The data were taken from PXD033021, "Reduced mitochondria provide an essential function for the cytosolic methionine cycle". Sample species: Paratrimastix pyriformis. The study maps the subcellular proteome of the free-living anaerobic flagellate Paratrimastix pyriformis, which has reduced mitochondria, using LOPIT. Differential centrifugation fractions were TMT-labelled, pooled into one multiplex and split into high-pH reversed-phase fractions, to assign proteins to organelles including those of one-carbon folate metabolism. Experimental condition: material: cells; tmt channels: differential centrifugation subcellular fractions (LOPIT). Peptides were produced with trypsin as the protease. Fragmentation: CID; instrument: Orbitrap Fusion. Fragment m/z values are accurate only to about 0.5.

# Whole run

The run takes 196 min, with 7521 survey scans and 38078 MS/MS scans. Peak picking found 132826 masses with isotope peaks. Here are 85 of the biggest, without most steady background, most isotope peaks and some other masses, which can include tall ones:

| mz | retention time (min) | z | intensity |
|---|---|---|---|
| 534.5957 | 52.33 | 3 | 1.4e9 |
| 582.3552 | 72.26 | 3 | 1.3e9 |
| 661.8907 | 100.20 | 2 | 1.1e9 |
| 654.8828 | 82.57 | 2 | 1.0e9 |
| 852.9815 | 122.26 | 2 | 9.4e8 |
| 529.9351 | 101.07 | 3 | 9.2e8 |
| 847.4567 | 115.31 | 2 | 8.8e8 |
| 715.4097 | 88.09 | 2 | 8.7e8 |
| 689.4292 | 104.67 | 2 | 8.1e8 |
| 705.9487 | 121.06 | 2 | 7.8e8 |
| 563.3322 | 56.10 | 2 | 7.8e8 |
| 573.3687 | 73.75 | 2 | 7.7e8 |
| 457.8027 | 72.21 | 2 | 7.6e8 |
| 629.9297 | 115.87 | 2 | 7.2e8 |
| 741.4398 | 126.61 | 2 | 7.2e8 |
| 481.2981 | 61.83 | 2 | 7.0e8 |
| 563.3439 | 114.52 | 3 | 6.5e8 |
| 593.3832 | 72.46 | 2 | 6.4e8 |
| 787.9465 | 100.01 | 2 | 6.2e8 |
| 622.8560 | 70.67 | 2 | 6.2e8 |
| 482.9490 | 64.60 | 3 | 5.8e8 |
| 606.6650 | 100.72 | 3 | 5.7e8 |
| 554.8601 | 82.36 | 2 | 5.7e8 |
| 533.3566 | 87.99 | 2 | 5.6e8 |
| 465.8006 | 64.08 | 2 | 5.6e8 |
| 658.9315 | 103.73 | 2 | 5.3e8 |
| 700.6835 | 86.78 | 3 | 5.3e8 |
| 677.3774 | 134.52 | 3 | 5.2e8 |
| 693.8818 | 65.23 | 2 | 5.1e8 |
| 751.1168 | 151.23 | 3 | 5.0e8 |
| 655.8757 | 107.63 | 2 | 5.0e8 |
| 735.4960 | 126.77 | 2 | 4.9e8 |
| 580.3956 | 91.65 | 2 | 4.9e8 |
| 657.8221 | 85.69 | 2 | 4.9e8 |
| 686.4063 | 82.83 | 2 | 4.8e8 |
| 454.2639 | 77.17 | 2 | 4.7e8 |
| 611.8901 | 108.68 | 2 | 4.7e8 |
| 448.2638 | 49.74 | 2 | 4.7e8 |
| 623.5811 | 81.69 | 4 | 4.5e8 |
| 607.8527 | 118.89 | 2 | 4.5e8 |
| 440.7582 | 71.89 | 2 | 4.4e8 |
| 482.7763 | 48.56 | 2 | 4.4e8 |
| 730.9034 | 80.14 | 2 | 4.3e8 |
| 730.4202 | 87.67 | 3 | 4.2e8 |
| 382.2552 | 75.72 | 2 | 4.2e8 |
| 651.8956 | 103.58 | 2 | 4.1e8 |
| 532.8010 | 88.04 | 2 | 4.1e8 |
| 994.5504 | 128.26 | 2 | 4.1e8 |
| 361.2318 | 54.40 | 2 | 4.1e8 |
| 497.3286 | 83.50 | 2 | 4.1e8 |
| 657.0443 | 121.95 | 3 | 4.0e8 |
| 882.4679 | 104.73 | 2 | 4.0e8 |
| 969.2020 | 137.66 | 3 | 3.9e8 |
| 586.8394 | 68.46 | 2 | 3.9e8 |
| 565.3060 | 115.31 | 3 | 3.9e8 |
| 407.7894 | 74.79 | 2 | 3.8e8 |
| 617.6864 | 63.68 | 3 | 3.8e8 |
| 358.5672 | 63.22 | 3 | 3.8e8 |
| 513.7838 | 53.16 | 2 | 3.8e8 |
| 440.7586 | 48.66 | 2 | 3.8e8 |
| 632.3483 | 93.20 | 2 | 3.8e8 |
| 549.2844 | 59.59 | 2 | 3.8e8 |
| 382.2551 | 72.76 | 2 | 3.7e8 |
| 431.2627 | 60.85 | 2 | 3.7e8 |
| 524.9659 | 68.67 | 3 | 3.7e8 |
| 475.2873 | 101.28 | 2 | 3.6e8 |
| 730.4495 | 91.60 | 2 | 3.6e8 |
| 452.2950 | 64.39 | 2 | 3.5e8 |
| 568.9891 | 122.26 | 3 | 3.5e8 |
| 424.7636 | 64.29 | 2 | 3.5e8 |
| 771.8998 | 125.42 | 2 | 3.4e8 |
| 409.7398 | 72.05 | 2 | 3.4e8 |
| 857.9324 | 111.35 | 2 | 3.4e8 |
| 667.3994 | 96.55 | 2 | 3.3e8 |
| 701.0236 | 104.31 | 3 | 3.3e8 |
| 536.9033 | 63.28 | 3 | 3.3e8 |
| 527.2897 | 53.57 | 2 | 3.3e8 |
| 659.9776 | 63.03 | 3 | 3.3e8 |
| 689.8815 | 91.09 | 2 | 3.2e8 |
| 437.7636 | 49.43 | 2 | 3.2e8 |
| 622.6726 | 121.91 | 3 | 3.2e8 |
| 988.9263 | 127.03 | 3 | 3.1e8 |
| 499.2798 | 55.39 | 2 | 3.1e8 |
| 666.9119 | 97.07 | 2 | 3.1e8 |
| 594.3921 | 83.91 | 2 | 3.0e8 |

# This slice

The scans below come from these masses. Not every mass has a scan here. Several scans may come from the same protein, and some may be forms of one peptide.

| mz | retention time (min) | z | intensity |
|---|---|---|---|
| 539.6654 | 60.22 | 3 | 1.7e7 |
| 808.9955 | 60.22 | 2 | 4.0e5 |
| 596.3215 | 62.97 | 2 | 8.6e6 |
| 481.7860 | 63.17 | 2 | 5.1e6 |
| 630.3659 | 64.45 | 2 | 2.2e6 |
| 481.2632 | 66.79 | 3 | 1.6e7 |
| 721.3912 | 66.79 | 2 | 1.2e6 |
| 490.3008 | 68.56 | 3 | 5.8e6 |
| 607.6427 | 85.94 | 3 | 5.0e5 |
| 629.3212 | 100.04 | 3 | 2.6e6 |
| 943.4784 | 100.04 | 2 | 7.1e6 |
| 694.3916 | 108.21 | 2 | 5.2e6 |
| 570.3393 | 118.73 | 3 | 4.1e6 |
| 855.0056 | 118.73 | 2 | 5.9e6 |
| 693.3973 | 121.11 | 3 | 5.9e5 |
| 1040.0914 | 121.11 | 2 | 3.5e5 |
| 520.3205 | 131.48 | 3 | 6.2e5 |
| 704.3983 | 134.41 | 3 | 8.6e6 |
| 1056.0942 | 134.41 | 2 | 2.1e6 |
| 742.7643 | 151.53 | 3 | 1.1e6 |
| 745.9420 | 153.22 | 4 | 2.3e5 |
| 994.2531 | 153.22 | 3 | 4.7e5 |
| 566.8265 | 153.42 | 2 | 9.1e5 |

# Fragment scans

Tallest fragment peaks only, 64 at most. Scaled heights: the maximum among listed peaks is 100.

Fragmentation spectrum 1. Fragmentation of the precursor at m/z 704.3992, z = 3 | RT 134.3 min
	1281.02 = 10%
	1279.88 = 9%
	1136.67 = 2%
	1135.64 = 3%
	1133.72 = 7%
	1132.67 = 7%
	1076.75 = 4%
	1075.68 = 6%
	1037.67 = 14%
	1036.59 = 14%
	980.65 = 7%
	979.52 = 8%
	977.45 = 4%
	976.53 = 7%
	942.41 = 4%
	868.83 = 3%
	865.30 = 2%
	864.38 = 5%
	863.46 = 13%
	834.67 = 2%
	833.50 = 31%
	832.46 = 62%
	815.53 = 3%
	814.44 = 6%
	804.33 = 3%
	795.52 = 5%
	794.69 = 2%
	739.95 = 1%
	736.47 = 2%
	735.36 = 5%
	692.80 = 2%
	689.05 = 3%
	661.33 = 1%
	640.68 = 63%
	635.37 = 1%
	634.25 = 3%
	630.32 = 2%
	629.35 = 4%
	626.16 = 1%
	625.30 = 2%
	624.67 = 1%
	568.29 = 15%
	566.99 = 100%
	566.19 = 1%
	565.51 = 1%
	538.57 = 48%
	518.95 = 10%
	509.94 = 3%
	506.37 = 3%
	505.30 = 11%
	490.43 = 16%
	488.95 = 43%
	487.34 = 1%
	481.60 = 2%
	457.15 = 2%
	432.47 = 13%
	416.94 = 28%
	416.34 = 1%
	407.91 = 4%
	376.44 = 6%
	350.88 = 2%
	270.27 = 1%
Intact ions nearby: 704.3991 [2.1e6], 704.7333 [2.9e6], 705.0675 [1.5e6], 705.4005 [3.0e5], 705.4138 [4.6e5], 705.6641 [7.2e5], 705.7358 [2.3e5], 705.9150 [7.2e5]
Assigned peaks:
| m/z | ion |
|---|---|
| 505.30 | y2 |
| 634.25 | y3 |
| 735.36 | y4 |
| 832.46 | y5 |
| 416.94 | y5^2 |
| 979.52 | y6 |
| 490.43 | y6^2 |
| 1036.59 | y7 |
| 518.95 | y7^2 |
| 1135.64 | y8 |
| 568.29 | y8^2 |
| 629.35 | b5 |
| 863.46 | b7 |
| 432.47 | b7^2 |
| 976.53 | b8 |
| 488.95 | b8^2 |
| 1075.68 | b9 |
| 538.57 | b9^2 |
| 1132.67 | b10 |
| 566.99 | b10^2 |
| 1279.88 | b11 |
| 640.68 | b11^2 |
| 689.05 | b12^2 |
| 814.44 | y5-H2O |
| 506.37 | y2 M+1 |
| 630.32 | b5 M+1 |
| 635.37 | y3 M+1 |
| 736.47 | y4 M+1 |
| 833.50 | y5 M+1 |
| 864.38 | b7 M+1 |
| 977.45 | b8 M+1 |
| 1076.75 | b9 M+1 |
| 1136.67 | y8 M+1 |
First choice: [TMT6plex]-LSGAAAYIVGFPTEEK[TMT6plex]
Conf.: 99%
Also possible: n/a

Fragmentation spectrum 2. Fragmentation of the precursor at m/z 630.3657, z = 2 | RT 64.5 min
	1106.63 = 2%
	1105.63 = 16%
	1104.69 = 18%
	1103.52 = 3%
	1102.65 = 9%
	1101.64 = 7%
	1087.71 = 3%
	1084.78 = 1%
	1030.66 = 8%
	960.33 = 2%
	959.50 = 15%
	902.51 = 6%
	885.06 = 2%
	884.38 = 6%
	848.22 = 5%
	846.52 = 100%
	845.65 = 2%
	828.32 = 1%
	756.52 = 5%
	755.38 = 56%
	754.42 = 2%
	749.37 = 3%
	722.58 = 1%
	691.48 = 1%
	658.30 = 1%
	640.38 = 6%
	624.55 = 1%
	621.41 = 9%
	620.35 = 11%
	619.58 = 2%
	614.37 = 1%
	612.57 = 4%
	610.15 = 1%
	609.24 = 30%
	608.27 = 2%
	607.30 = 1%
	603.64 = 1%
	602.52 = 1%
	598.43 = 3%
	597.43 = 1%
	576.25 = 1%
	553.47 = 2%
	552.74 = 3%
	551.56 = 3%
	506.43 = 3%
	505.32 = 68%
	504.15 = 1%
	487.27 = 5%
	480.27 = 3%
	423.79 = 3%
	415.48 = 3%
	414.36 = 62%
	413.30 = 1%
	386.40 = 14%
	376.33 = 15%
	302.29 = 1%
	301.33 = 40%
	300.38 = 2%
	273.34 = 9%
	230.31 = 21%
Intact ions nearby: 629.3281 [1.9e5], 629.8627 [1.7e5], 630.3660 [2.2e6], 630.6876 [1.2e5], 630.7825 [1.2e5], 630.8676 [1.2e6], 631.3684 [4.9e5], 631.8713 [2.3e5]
Assigned peaks:
| m/z | ion |
|---|---|
| 376.33 | y1 |
| 505.32 | y2 |
| 620.35 | y3 |
| 749.37 | y4 |
| 846.52 | y5 |
| 423.79 | y5^2 |
| 959.50 | y6 |
| 480.27 | y6^2 |
| 301.33 | b1 |
| 414.36 | b2 |
| 640.38 | b4 |
| 755.38 | b5 |
| 884.38 | b6 |
| 487.27 | y2-H2O |
| 273.34 | a1 |
| 386.40 | a2 |
| 415.48 | b2 M+1 |
| 506.43 | y2 M+1 |
| 756.52 | b5 M+1 |
| 960.33 | y6 M+1 |
First choice: [TMT6plex]-ALPEDEK[TMT6plex]
Conf.: 99%
Also possible: n/a

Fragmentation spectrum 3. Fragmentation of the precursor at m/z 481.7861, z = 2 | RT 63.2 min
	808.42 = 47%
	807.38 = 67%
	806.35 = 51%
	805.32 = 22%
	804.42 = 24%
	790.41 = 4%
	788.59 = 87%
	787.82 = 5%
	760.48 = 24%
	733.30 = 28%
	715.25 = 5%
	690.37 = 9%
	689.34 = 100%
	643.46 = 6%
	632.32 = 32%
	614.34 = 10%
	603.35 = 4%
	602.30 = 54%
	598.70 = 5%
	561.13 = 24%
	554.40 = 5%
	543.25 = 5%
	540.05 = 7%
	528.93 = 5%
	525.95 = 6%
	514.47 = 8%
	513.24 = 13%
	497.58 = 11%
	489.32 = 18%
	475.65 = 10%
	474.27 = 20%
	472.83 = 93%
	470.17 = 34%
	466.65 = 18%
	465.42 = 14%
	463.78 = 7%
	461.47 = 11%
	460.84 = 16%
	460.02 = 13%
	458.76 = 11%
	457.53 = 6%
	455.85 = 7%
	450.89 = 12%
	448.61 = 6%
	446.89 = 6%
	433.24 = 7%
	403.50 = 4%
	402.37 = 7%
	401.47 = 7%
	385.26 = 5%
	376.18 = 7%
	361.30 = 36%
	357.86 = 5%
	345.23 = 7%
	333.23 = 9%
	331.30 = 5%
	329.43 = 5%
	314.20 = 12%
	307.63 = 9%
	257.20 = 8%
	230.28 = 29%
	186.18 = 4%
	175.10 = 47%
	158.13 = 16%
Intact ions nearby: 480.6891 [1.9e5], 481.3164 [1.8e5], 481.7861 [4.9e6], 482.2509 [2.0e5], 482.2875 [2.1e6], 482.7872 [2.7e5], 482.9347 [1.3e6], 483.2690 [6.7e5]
Assigned peaks:
| m/z | ion |
|---|---|
| 175.10 | y1 |
| 331.30 | y3 |
| 489.32 | y5 |
| 602.30 | y6 |
| 361.30 | b1 |
| 474.27 | b2 |
| 632.32 | b4 |
| 689.34 | b5 |
| 158.13 | y1-NH3 |
| 257.20 | y2-NH3 |
| 314.20 | y3-NH3 |
| 385.26 | y4-NH3 |
| 543.25 | b3-H2O |
| 614.34 | b4-H2O |
| 333.23 | a1 |
| 760.48 | a6 |
| 472.83 | precursor-H2O^2 |
| 603.35 | y6 M+1 |
| 690.37 | b5 M+1 |
First choice: [TMT6plex]-MLSAGVR
Conf.: 90%
Also possible: n/a

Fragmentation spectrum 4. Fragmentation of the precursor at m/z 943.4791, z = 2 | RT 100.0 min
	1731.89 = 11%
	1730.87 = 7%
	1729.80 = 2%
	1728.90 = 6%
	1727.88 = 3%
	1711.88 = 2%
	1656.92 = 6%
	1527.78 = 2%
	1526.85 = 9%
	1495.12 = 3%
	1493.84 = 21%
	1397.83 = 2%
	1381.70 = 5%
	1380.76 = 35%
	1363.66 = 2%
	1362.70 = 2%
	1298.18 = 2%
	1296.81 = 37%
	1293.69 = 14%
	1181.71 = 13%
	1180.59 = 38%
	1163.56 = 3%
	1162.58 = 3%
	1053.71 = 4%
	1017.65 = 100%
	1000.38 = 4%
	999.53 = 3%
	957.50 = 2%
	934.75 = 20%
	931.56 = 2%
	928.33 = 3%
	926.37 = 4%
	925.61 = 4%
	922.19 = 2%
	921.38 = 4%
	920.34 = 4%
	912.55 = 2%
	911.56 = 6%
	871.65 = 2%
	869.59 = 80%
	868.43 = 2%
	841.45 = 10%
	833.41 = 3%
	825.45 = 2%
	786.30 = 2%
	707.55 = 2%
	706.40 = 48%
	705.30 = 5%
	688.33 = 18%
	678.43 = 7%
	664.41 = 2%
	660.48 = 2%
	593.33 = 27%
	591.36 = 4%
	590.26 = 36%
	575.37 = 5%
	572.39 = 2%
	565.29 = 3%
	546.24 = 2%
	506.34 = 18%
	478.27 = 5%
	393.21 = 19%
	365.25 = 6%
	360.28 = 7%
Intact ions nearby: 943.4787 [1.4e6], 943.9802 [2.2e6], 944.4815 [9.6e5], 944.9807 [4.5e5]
Assigned peaks:
| m/z | ion |
|---|---|
| 360.28 | y3 |
| 590.26 | y5 |
| 705.30 | y6 |
| 833.41 | y7 |
| 920.34 | y8 |
| 1017.65 | y9 |
| 1180.59 | y10 |
| 1293.69 | y11 |
| 1380.76 | y12 |
| 1493.84 | y13 |
| 393.21 | b1 |
| 506.34 | b2 |
| 593.33 | b3 |
| 706.40 | b4 |
| 869.59 | b5 |
| 1053.71 | b7 |
| 1296.81 | b9 |
| 1397.83 | b10 |
| 1526.85 | b11 |
| 1711.88 | b13 |
| 572.39 | y5-H2O |
| 688.33 | y6-NH3 |
| 999.53 | y9-H2O |
| 1162.58 | y10-H2O |
| 1362.70 | y12-H2O |
| 575.37 | b3-H2O |
| 365.25 | a1 |
| 478.27 | a2 |
| 565.29 | a3 |
| 678.43 | a4 |
| 841.45 | a5 |
| 934.75 | precursor-H2O^2 |
| 591.36 | y5 M+1 |
| 707.55 | b4 M+1 |
| 1381.70 | y12 M+1 |
| 1527.78 | b11 M+1 |
First choice: [TMT6plex]-YLSLYPSQDTEQGR
Conf.: 99%
Also possible: n/a

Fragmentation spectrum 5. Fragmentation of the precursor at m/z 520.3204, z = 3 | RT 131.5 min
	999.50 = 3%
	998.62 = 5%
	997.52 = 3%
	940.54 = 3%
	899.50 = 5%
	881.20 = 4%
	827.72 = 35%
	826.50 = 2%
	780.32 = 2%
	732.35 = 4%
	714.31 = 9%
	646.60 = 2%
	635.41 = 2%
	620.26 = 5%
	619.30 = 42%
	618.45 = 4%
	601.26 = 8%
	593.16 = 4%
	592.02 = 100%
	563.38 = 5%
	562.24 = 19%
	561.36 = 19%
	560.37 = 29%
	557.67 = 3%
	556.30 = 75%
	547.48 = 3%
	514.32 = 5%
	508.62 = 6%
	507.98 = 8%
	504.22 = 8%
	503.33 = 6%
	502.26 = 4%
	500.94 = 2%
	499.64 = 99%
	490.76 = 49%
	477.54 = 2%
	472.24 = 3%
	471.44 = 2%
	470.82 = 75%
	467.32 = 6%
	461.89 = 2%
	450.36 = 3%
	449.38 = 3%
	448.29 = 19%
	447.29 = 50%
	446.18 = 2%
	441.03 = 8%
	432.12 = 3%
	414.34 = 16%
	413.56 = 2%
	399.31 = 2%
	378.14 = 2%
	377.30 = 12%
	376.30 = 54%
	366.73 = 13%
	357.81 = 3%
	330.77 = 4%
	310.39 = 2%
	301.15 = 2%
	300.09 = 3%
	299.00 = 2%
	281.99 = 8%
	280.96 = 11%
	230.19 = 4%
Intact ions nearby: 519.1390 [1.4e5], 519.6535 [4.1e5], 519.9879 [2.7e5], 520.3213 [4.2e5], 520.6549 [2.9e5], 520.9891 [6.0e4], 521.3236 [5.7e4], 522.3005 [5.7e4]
Assigned peaks:
| m/z | ion |
|---|---|
| 376.30 | y1 |
| 447.29 | y2 |
| 562.24 | y3 |
| 619.30 | y4 |
| 732.35 | y5 |
| 366.73 | y5^2 |
| 472.24 | b2 |
| 714.31 | b4 |
| 940.54 | b6 |
| 470.82 | b6^2 |
| 997.52 | b7 |
| 499.64 | b7^2 |
| 592.02 | b9^2 |
| 414.34 | b5^2 or y6-H2O^2 |
| 377.30 | y1 M+1 |
| 448.29 | y2 M+1 |
| 563.38 | y3 M+1 |
| 620.26 | y4 M+1 |
First choice: [TMT6plex]-LEELLIGDAK[TMT6plex]
Conf.: 99%
Also possible: n/a

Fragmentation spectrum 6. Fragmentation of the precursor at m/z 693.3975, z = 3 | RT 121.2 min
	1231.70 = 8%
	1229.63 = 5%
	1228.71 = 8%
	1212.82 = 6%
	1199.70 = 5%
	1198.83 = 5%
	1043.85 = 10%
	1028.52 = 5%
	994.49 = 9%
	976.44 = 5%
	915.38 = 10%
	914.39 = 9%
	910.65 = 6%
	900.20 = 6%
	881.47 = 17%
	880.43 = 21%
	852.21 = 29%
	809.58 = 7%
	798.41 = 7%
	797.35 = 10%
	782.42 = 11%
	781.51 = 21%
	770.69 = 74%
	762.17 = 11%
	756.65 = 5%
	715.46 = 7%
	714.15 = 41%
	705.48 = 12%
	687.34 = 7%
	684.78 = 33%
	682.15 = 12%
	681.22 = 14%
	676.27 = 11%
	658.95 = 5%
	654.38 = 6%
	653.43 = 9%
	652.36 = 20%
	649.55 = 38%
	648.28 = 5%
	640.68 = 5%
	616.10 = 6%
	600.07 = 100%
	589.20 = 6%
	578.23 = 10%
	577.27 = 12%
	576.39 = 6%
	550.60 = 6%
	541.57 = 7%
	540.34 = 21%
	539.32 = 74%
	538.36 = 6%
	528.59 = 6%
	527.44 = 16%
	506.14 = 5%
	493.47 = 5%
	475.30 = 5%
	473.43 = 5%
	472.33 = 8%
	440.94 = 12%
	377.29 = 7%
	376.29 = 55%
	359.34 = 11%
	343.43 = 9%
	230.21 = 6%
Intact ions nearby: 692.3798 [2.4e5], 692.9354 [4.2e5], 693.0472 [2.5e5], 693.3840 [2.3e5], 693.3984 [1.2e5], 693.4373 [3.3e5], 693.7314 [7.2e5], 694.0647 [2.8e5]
Assigned peaks:
| m/z | ion |
|---|---|
| 376.29 | y1 |
| 539.32 | y2 |
| 652.36 | y3 |
| 781.51 | y4 |
| 440.94 | y5^2 |
| 343.43 | b1 |
| 527.44 | b3 |
| 493.47 | b7^2 |
| 1198.83 | b9 |
| 600.07 | b9^2 |
| 649.55 | b10^2 |
| 714.15 | b11^2 |
| 770.69 | b12^2 |
| 852.21 | b13^2 |
| 359.34 | y1-NH3 |
| 538.36 | y7-H2O^2 |
| 880.43 | y5 or b6-H2O |
| 377.29 | y1 M+1 |
| 528.59 | b3 M+1 |
| 540.34 | y2 M+1 |
| 653.43 | y3 M+1 |
| 782.42 | y4 M+1 |
| 1199.70 | b9 M+1 |
First choice: [TMT6plex]-IAIC[Carbamidomethyl]PNSNVVEIYK[TMT6plex]
Conf.: 99%
Also possible: n/a

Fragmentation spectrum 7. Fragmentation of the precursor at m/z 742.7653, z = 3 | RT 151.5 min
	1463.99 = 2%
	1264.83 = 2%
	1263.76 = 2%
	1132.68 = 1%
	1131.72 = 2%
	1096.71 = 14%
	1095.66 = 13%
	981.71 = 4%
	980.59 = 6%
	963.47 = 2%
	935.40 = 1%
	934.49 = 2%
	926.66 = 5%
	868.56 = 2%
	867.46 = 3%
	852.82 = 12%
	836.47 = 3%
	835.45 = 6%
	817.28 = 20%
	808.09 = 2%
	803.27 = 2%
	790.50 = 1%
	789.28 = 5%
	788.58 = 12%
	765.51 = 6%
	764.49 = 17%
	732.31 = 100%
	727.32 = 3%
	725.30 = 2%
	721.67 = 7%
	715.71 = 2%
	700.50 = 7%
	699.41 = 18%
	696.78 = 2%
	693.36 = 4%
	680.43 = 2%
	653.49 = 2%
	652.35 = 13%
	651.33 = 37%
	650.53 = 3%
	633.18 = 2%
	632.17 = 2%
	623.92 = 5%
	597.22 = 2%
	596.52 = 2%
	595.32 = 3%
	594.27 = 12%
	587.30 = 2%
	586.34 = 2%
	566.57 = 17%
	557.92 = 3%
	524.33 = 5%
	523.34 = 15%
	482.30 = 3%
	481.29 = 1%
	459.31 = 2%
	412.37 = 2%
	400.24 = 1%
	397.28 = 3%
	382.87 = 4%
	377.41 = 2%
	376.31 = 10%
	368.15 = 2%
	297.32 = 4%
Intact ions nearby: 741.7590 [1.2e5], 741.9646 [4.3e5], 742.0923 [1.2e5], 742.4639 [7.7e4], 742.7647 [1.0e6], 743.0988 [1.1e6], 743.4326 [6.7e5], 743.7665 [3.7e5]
Assigned peaks:
| m/z | ion |
|---|---|
| 376.31 | y1 |
| 523.34 | y2 |
| 594.27 | y3 |
| 651.33 | y4 |
| 382.87 | y5^2 |
| 835.45 | y6 |
| 482.30 | y7^2 |
| 1131.72 | y9 |
| 566.57 | y9^2 |
| 680.43 | y11^2 |
| 400.24 | b2 |
| 586.34 | b3 |
| 699.41 | b4 |
| 867.46 | b6 |
| 980.59 | b7 |
| 1095.66 | b8 |
| 1263.76 | b10 |
| 732.31 | b12^2 |
| 788.58 | b13^2 |
| 817.28 | b14^2 |
| 852.82 | b15^2 |
| 764.49 | y5 or y13^2 |
| 377.41 | y1 M+1 |
| 524.33 | y2 M+1 |
| 595.32 | y3 M+1 |
| 652.35 | y4 M+1 |
| 700.50 | b4 M+1 |
| 836.47 | y6 M+1 |
| 868.56 | b6 M+1 |
| 981.71 | b7 M+1 |
| 1132.68 | y9 M+1 |
First choice: [TMT6plex]-AVWIPALDPAQALGAM[Oxidation]K[TMT6plex]
Conf.: 99%
Also possible: n/a

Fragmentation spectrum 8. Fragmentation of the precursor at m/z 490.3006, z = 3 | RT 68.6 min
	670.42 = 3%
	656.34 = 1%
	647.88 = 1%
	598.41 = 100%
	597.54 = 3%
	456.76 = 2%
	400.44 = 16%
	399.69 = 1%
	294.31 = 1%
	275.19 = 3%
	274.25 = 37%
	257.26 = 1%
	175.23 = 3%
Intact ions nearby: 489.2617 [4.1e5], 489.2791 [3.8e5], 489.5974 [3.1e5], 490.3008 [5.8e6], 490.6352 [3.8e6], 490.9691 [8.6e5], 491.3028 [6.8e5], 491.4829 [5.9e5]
Assigned peaks:
| m/z | ion |
|---|---|
| 175.23 | y1 |
| 274.25 | y2 |
| 670.42 | y6 |
| 400.44 | b3^2 |
| 456.76 | b4^2 |
| 598.41 | b7^2 |
First choice: [TMT6plex]-K[TMT6plex]PDLPADVR
Conf.: 99%
Also possible: n/a

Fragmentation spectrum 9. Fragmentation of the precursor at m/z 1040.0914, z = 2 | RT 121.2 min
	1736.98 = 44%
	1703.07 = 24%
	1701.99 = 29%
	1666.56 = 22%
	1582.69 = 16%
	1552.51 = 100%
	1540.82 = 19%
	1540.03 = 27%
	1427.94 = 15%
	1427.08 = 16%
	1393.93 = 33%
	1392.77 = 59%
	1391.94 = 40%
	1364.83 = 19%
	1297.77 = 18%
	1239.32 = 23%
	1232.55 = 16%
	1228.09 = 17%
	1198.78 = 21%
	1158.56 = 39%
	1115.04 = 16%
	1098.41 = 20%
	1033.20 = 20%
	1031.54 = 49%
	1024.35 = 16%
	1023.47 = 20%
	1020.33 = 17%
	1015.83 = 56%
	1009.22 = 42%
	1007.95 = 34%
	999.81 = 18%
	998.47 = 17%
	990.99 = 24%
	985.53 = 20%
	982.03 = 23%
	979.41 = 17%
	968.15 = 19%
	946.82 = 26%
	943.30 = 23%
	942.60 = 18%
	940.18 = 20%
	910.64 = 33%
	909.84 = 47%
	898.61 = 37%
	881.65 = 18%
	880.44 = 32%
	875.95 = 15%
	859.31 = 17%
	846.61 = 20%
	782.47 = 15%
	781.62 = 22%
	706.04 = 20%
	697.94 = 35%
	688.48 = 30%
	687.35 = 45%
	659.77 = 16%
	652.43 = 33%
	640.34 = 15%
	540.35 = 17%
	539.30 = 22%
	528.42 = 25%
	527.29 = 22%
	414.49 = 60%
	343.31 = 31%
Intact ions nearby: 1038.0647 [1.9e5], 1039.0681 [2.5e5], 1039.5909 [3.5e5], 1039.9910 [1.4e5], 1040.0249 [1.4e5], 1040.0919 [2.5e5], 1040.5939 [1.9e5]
Assigned peaks:
| m/z | ion |
|---|---|
| 539.30 | y2 |
| 652.43 | y3 |
| 781.62 | y4 |
| 880.44 | y5 |
| 1391.94 | y10 |
| 343.31 | b1 |
| 414.49 | b2 |
| 527.29 | b3 |
| 687.35 | b4 |
| 898.61 | b6 |
| 985.53 | b7 |
| 1198.78 | b9 |
| 1297.77 | b10 |
| 1540.03 | b12 |
| 1031.54 | precursor-NH3^2 |
First choice: [TMT6plex]-IAIC[Carbamidomethyl]PNSNVVEIYK[TMT6plex] isolated at M+1
Conf.: 99%
Also possible: n/a

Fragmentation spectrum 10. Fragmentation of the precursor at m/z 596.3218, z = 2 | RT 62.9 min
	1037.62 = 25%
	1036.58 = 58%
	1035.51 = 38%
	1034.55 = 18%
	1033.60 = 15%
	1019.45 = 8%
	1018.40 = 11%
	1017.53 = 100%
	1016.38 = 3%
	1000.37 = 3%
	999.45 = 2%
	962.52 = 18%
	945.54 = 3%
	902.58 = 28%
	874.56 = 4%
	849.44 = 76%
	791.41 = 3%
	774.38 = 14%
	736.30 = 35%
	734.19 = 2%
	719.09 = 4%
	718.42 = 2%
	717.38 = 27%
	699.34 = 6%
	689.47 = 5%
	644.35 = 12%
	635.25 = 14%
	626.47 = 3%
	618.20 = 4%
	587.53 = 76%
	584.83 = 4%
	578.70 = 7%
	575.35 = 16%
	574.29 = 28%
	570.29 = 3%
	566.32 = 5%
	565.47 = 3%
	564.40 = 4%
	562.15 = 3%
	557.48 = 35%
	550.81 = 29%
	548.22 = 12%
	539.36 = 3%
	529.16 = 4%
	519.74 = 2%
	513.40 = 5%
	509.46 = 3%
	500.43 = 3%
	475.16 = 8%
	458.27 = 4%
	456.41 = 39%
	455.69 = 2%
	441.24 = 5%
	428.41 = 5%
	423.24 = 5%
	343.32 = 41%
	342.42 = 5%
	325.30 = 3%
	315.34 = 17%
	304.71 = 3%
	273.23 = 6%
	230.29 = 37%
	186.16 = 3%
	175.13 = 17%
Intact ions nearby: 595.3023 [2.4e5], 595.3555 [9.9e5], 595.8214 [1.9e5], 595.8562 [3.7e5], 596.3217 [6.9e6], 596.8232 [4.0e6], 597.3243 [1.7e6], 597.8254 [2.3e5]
Assigned peaks:
| m/z | ion |
|---|---|
| 175.13 | y1 |
| 475.16 | y4 |
| 635.25 | y5 |
| 736.30 | y6 |
| 849.44 | y7 |
| 343.32 | b1 |
| 456.41 | b2 |
| 557.48 | b3 |
| 717.38 | b4 |
| 774.38 | b5 |
| 902.58 | b6 |
| 1017.53 | b7 |
| 273.23 | y2-NH3 |
| 458.27 | y4-NH3 |
| 618.20 | y5-NH3 |
| 539.36 | b3-H2O |
| 699.34 | b4-H2O |
| 999.45 | b7-H2O |
| 315.34 | a1 |
| 428.41 | a2 |
| 689.47 | a4 |
| 874.56 | a6 |
| 587.53 | precursor-H2O^2 |
| 718.42 | b4 M+1 |
| 1018.40 | b7 M+1 |
First choice: [TMT6plex]-LLTC[Carbamidomethyl]GQDR
Conf.: 99%
Also possible: n/a

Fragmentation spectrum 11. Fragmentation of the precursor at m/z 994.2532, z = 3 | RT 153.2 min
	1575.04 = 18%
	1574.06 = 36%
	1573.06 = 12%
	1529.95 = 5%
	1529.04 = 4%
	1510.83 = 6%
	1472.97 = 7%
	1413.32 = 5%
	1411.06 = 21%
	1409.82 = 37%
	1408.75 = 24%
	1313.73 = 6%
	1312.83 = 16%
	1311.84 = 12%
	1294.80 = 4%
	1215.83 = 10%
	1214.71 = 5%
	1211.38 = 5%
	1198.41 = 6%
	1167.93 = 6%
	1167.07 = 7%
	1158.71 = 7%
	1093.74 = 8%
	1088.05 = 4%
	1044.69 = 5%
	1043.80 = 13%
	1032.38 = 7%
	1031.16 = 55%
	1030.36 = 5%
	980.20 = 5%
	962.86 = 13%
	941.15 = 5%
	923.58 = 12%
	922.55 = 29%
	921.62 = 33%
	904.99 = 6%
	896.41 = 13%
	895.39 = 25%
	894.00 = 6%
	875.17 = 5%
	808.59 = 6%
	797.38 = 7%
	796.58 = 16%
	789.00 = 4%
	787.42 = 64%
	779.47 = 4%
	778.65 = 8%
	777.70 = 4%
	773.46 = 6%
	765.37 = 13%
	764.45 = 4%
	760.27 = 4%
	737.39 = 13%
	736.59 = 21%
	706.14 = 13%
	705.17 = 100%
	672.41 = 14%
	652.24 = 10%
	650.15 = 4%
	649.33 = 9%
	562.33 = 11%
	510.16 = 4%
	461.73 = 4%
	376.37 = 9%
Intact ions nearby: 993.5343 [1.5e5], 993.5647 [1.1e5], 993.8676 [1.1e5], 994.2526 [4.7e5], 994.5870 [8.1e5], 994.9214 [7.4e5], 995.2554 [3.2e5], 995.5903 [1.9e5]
Assigned peaks:
| m/z | ion |
|---|---|
| 376.37 | y1 |
| 562.33 | y2 |
| 649.33 | y3 |
| 796.58 | y4 |
| 895.39 | y5 |
| 1311.84 | y9 |
| 1408.75 | y10 |
| 705.17 | y10^2 |
| 808.59 | b5 |
| 921.62 | b6 |
| 672.41 | b10^2 |
| 736.59 | b11^2 |
| 1573.06 | b12 |
| 787.42 | b12^2 |
| 1043.80 | b17^2 |
| 650.15 | y3 M+1 |
| 797.38 | y4 M+1 |
| 896.41 | y5 M+1 |
First choice: [TMT6plex]-RLPVILPPVQETPPGYVVFSWK[TMT6plex]
Conf.: 99%
Also possible: n/a

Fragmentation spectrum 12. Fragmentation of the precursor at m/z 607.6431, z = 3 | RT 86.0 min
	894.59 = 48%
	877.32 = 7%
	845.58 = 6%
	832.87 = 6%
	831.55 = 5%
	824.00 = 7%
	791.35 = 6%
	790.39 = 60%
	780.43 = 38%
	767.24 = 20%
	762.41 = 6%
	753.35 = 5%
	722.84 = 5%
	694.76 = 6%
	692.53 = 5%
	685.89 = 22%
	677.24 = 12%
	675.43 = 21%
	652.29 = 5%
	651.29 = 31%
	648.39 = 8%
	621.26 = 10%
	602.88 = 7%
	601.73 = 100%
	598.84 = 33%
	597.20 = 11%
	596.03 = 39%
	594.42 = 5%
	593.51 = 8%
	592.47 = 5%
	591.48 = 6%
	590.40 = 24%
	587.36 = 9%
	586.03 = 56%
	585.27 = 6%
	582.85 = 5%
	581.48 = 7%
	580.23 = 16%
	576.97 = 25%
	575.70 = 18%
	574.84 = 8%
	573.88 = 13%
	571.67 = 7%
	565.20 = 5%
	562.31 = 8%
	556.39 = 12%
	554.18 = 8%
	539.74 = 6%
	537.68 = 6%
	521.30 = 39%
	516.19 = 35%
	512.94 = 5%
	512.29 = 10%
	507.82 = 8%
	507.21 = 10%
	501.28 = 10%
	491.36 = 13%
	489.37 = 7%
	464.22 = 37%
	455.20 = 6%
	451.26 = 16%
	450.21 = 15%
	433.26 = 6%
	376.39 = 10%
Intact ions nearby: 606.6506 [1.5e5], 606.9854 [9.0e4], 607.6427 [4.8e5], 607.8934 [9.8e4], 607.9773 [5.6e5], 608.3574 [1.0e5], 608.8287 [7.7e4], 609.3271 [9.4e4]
Assigned peaks:
| m/z | ion |
|---|---|
| 451.26 | y3 |
| 580.23 | y4 |
| 651.29 | y5 |
| 780.43 | y6 |
| 894.59 | y7 |
| 516.19 | y8^2 |
| 573.88 | y9^2 |
| 491.36 | b2 |
| 675.43 | b4 |
| 790.39 | b5 |
| 464.22 | b6^2 |
| 521.30 | b7^2 |
| 586.03 | b8^2 |
| 621.26 | b9^2 |
| 685.89 | b10^2 |
| 767.24 | b11^2 |
| 824.00 | b12^2 |
| 433.26 | y3-H2O |
| 562.31 | y4-H2O |
| 587.36 | b3-NH3 |
| 576.97 | b8-H2O^2 |
| 601.73 | precursor-H2O^3 |
| 652.29 | y5 M+1 |
| 791.35 | b5 M+1 |
First choice: [TMT6plex]-NFLADHNEAEYLR
Conf.: 99%
Also possible: n/a

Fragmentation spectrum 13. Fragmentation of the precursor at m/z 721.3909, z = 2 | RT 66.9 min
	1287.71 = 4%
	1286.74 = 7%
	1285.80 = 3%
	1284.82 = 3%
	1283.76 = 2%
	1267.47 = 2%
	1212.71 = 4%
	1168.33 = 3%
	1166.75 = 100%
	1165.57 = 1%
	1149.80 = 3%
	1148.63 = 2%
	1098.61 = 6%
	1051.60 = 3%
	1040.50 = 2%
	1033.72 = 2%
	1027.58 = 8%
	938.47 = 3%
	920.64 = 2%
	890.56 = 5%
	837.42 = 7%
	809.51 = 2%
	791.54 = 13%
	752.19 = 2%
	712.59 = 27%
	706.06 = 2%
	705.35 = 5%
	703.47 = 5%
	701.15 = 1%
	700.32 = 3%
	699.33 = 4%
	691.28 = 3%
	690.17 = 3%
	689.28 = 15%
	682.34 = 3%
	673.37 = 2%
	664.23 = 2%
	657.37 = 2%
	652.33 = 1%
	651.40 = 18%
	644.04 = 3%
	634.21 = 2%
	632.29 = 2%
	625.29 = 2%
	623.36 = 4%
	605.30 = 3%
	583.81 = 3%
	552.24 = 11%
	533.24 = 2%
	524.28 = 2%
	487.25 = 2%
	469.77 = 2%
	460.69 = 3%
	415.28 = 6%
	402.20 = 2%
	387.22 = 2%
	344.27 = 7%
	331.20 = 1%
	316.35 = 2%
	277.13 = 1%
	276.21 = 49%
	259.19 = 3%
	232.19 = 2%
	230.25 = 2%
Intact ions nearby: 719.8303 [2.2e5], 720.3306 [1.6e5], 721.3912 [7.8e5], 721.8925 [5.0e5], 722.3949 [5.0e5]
Assigned peaks:
| m/z | ion |
|---|---|
| 276.21 | y2 |
| 605.30 | y5 |
| 791.54 | y6 |
| 890.56 | y7 |
| 1027.58 | y8 |
| 1098.61 | y9 |
| 344.27 | b1 |
| 415.28 | b2 |
| 552.24 | b3 |
| 651.40 | b4 |
| 837.42 | b5 |
| 938.47 | b6 |
| 1051.60 | b7 |
| 1166.75 | b8 |
| 259.19 | y2-NH3 |
| 920.64 | b6-H2O |
| 1148.63 | b8-H2O |
| 623.36 | a4 |
| 809.51 | a5 |
| 712.59 | precursor-H2O^2 |
| 652.33 | b4 M+1 |
First choice: [TMT6plex]-NAHVWTLDTR
Conf.: 99%
Also possible: n/a

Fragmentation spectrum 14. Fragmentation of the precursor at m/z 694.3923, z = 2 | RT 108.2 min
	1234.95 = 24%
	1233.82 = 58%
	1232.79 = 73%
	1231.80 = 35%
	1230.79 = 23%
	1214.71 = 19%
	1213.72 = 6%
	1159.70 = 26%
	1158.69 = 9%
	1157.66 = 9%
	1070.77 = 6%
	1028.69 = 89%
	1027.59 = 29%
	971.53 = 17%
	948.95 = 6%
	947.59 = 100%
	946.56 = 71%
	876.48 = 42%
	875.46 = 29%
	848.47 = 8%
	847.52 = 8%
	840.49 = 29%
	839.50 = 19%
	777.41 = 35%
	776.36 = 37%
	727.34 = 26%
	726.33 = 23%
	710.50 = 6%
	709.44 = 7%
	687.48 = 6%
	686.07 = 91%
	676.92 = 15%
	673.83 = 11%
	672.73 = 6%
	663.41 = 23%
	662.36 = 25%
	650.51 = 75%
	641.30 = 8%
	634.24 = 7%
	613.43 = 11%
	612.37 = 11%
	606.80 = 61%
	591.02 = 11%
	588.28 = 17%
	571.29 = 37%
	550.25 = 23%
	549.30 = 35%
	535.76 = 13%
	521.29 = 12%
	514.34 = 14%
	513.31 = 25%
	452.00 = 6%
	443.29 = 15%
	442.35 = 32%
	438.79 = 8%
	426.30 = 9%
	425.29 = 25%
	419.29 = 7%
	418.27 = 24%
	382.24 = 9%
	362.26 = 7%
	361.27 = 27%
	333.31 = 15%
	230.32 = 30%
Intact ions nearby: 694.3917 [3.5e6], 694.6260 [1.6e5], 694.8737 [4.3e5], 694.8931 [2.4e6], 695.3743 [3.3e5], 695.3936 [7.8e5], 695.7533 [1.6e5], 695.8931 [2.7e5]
Assigned peaks:
| m/z | ion |
|---|---|
| 442.35 | y4 |
| 513.31 | y5 |
| 612.37 | y6 |
| 726.33 | y7 |
| 839.50 | y8 |
| 1027.59 | y10 |
| 361.27 | b1 |
| 418.27 | b2 |
| 549.30 | b3 |
| 662.36 | b4 |
| 776.36 | b5 |
| 875.46 | b6 |
| 946.56 | b7 |
| 1213.72 | b10 |
| 425.29 | y4-NH3 |
| 709.44 | y7-NH3 |
| 333.31 | a1 |
| 521.29 | a3 |
| 634.24 | a4 |
| 847.52 | a6 |
| 362.26 | b1 M+1 |
| 419.29 | b2 M+1 |
| 426.30 | y4-NH3 M+1 |
First choice: [TMT6plex]-MGMINVAPIGR
Conf.: 99%
Also possible: n/a

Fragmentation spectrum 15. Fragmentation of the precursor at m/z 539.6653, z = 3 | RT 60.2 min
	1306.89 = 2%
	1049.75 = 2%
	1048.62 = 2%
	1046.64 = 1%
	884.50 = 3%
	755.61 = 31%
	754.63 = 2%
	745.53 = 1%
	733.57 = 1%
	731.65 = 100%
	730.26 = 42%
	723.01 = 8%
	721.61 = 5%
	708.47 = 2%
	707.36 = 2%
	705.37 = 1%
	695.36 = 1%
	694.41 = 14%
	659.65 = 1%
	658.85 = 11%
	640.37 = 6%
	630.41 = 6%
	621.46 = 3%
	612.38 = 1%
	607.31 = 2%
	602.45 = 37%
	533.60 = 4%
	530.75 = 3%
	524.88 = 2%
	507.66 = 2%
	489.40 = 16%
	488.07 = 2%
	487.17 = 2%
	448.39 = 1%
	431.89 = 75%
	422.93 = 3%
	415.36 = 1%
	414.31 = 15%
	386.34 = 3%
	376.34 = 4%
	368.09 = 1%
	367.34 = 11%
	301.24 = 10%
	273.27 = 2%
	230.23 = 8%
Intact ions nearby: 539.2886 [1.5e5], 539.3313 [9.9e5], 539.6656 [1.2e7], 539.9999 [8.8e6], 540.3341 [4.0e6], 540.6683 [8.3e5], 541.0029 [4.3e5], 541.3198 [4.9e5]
Compared with scan 2, this peptide measures about 357.26 Da heavier. The peaks in common include that scan's b1, b2, b4, b5, b6 and y1. Shifted by that mass, divided by the ion's charge: that scan's y5^2 to 602.45 (y6^2 here), y6^2 to 658.85 (y7^2 here).
Assigned peaks:
| m/z | ion |
|---|---|
| 376.34 | y1 |
| 733.57 | y2 |
| 367.34 | y2^2 |
| 431.89 | y3^2 |
| 489.40 | y4^2 |
| 602.45 | y6^2 |
| 658.85 | y7^2 |
| 301.24 | b1 |
| 414.31 | b2 |
| 640.37 | b4 |
| 755.61 | b5 |
| 884.50 | b6 |
| 621.46 | b7^2 |
| 273.27 | a1 |
| 386.34 | a2 |
| 415.36 | b2 M+1 |
First choice: [TMT6plex]-ALPEDEK[TMT6plex]K[TMT6plex]
Conf.: 99%
Also possible: n/a

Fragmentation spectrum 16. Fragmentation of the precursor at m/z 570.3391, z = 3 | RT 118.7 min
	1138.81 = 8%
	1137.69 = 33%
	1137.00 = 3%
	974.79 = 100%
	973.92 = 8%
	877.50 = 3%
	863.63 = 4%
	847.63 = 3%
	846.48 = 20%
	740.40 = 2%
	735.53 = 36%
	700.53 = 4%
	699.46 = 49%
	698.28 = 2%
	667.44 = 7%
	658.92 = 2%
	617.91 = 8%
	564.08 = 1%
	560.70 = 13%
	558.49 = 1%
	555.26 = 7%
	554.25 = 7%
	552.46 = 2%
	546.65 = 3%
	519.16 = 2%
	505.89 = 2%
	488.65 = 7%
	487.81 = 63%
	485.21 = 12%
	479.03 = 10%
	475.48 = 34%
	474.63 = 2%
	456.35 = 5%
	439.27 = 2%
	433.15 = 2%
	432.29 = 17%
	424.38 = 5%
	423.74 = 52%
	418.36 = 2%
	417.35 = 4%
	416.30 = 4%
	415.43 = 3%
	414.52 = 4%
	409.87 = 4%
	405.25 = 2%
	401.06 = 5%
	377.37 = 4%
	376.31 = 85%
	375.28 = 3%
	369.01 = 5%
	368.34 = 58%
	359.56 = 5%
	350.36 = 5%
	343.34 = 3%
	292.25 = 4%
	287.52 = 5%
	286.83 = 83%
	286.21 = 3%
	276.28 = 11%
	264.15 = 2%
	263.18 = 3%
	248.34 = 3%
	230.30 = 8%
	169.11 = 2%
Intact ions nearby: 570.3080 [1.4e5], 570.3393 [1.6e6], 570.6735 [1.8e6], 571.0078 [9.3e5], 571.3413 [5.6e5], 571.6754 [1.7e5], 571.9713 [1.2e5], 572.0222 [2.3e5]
Assigned peaks:
| m/z | ion |
|---|---|
| 376.31 | y1 |
| 475.48 | y2 |
| 286.83 | y3^2 |
| 735.53 | y4 |
| 368.34 | y4^2 |
| 863.63 | y5 |
| 432.29 | y5^2 |
| 505.89 | y6^2 |
| 343.34 | b1 |
| 456.35 | b2 |
| 699.46 | b4 |
| 846.48 | b5 |
| 423.74 | b5^2 |
| 487.81 | b6^2 |
| 1137.69 | b7 |
| 617.91 | b8^2 |
| 667.44 | b9^2 |
| 479.03 | b6-H2O^2 |
| 560.70 | b7-H2O^2 |
| 377.37 | y1 M+1 |
| 700.53 | b4 M+1 |
| 847.63 | b5 M+1 |
| 1138.81 | b7 M+1 |
First choice: [TMT6plex]-LINEFQYPVK[TMT6plex]
Conf.: 99%
Also possible: n/a

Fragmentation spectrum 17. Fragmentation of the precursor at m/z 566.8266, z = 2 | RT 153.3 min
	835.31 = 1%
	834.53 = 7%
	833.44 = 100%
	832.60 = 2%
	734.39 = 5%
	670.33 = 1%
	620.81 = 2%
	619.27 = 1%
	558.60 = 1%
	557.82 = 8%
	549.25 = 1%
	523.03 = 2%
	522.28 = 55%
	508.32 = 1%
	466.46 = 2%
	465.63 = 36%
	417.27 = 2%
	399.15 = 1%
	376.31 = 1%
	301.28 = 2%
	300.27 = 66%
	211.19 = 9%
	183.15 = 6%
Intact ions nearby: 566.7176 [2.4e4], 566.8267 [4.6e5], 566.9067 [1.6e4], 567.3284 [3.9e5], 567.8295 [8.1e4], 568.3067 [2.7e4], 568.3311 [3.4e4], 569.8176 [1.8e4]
Assigned peaks:
| m/z | ion |
|---|---|
| 300.27 | y3 |
| 734.39 | b4 |
| 833.44 | b5 |
| 557.82 | precursor-H2O^2 |
| 834.53 | b5 M+1 |
First choice: [TMT6plex]-ELFDVPIA
Conf.: 75%
Also possible: n/a

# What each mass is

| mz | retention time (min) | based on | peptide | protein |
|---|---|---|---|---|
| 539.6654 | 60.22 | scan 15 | [TMT6plex]-ALPEDEK[TMT6plex]K[TMT6plex] | Thioredoxin reductase (A0ABQ8US97) |
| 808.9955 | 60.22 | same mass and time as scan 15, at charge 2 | [TMT6plex]-ALPEDEK[TMT6plex]K[TMT6plex] | Thioredoxin reductase (A0ABQ8US97) |
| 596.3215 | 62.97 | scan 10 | [TMT6plex]-LLTC[Carbamidomethyl]GQDR | Arp2/3 complex 41 kDa subunit (A0ABQ8USK1) |
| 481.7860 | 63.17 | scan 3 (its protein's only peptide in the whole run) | [TMT6plex]-MLSAGVR | O-acetyl-ADP-ribose deacetylase 1 (A0ABQ8UKV7) (rests on one peptide) |
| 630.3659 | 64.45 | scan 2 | [TMT6plex]-ALPEDEK[TMT6plex] | Thioredoxin reductase (A0ABQ8US97) |
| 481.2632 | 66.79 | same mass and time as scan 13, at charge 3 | [TMT6plex]-NAHVWTLDTR | Arp2/3 complex 41 kDa subunit (A0ABQ8USK1) |
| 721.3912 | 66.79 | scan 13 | [TMT6plex]-NAHVWTLDTR | Arp2/3 complex 41 kDa subunit (A0ABQ8USK1) |
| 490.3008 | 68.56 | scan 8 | [TMT6plex]-K[TMT6plex]PDLPADVR | rRNA-processing protein EFG1 (A0ABQ8URK5) |
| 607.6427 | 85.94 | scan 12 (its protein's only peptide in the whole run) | [TMT6plex]-NFLADHNEAEYLR | DNA repair REX1-B (A0ABQ8UJL1) (rests on one peptide) |
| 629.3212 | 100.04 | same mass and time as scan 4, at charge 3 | [TMT6plex]-YLSLYPSQDTEQGR | rRNA-processing protein EFG1 (A0ABQ8URK5) |
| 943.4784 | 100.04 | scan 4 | [TMT6plex]-YLSLYPSQDTEQGR | rRNA-processing protein EFG1 (A0ABQ8URK5) |
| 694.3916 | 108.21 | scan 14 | [TMT6plex]-MGMINVAPIGR | Phosphomannomutase (A0ABQ8UYW3) |
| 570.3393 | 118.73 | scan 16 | [TMT6plex]-LINEFQYPVK[TMT6plex] | Phosphomannomutase (A0ABQ8UYW3) |
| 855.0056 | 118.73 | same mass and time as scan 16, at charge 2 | [TMT6plex]-LINEFQYPVK[TMT6plex] | Phosphomannomutase (A0ABQ8UYW3) |
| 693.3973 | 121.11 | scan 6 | [TMT6plex]-IAIC[Carbamidomethyl]PNSNVVEIYK[TMT6plex] | Arp2/3 complex 41 kDa subunit (A0ABQ8USK1) |
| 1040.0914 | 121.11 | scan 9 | [TMT6plex]-IAIC[Carbamidomethyl]PNSNVVEIYK[TMT6plex] isolated at M+1 | Arp2/3 complex 41 kDa subunit (A0ABQ8USK1) |
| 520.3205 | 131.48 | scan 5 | [TMT6plex]-LEELLIGDAK[TMT6plex] | rRNA-processing protein EFG1 (A0ABQ8URK5) |
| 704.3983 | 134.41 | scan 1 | [TMT6plex]-LSGAAAYIVGFPTEEK[TMT6plex] | AMP-activated protein kinase glycogen-binding domain-containing protein (A0ABQ8UGH8) |
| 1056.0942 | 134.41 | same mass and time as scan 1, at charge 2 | [TMT6plex]-LSGAAAYIVGFPTEEK[TMT6plex] | AMP-activated protein kinase glycogen-binding domain-containing protein (A0ABQ8UGH8) |
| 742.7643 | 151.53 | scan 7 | [TMT6plex]-AVWIPALDPAQALGAM[Oxidation]K[TMT6plex] | AMP-activated protein kinase glycogen-binding domain-containing protein (A0ABQ8UGH8) |
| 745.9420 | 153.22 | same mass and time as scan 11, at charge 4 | [TMT6plex]-RLPVILPPVQETPPGYVVFSWK[TMT6plex] | AMP-activated protein kinase glycogen-binding domain-containing protein (A0ABQ8UGH8) |
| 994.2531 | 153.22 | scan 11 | [TMT6plex]-RLPVILPPVQETPPGYVVFSWK[TMT6plex] | AMP-activated protein kinase glycogen-binding domain-containing protein (A0ABQ8UGH8) |
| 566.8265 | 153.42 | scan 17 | [TMT6plex]-ELFDVPIA (uncertain) | Phosphomannomutase (A0ABQ8UYW3), if the peptide is right |

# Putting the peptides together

- Scans 1, 7 and 11: 3 peptides of AMP-activated protein kinase glycogen-binding domain-containing protein (PAPYR_6562, A0ABQ8UGH8). These scans cover residues 94-109 and 133-171 of its 301 residues.
- Scans 2 and 15: 2 peptides of Thioredoxin reductase (PAPYR_1168, A0ABQ8US97). These scans cover residues 52-59 of its 208 residues.
- Scans 4, 5 and 8: 3 peptides of rRNA-processing protein EFG1 (PAPYR_4074, A0ABQ8URK5). These scans cover residues 13-21, 77-86 and 137-150 of its 337 residues.
- Scans 6, 9, 10 and 13: 3 peptides of Arp2/3 complex 41 kDa subunit (PAPYR_2099, A0ABQ8USK1). These scans cover residues 35-48 and 82-99 of its 413 residues.
- Scans 14 and 16: 2 peptides of Phosphomannomutase (PAPYR_774, A0ABQ8UYW3). These scans cover residues 107-116 and 125-135 of its 247 residues. Scan 17 may belong here too.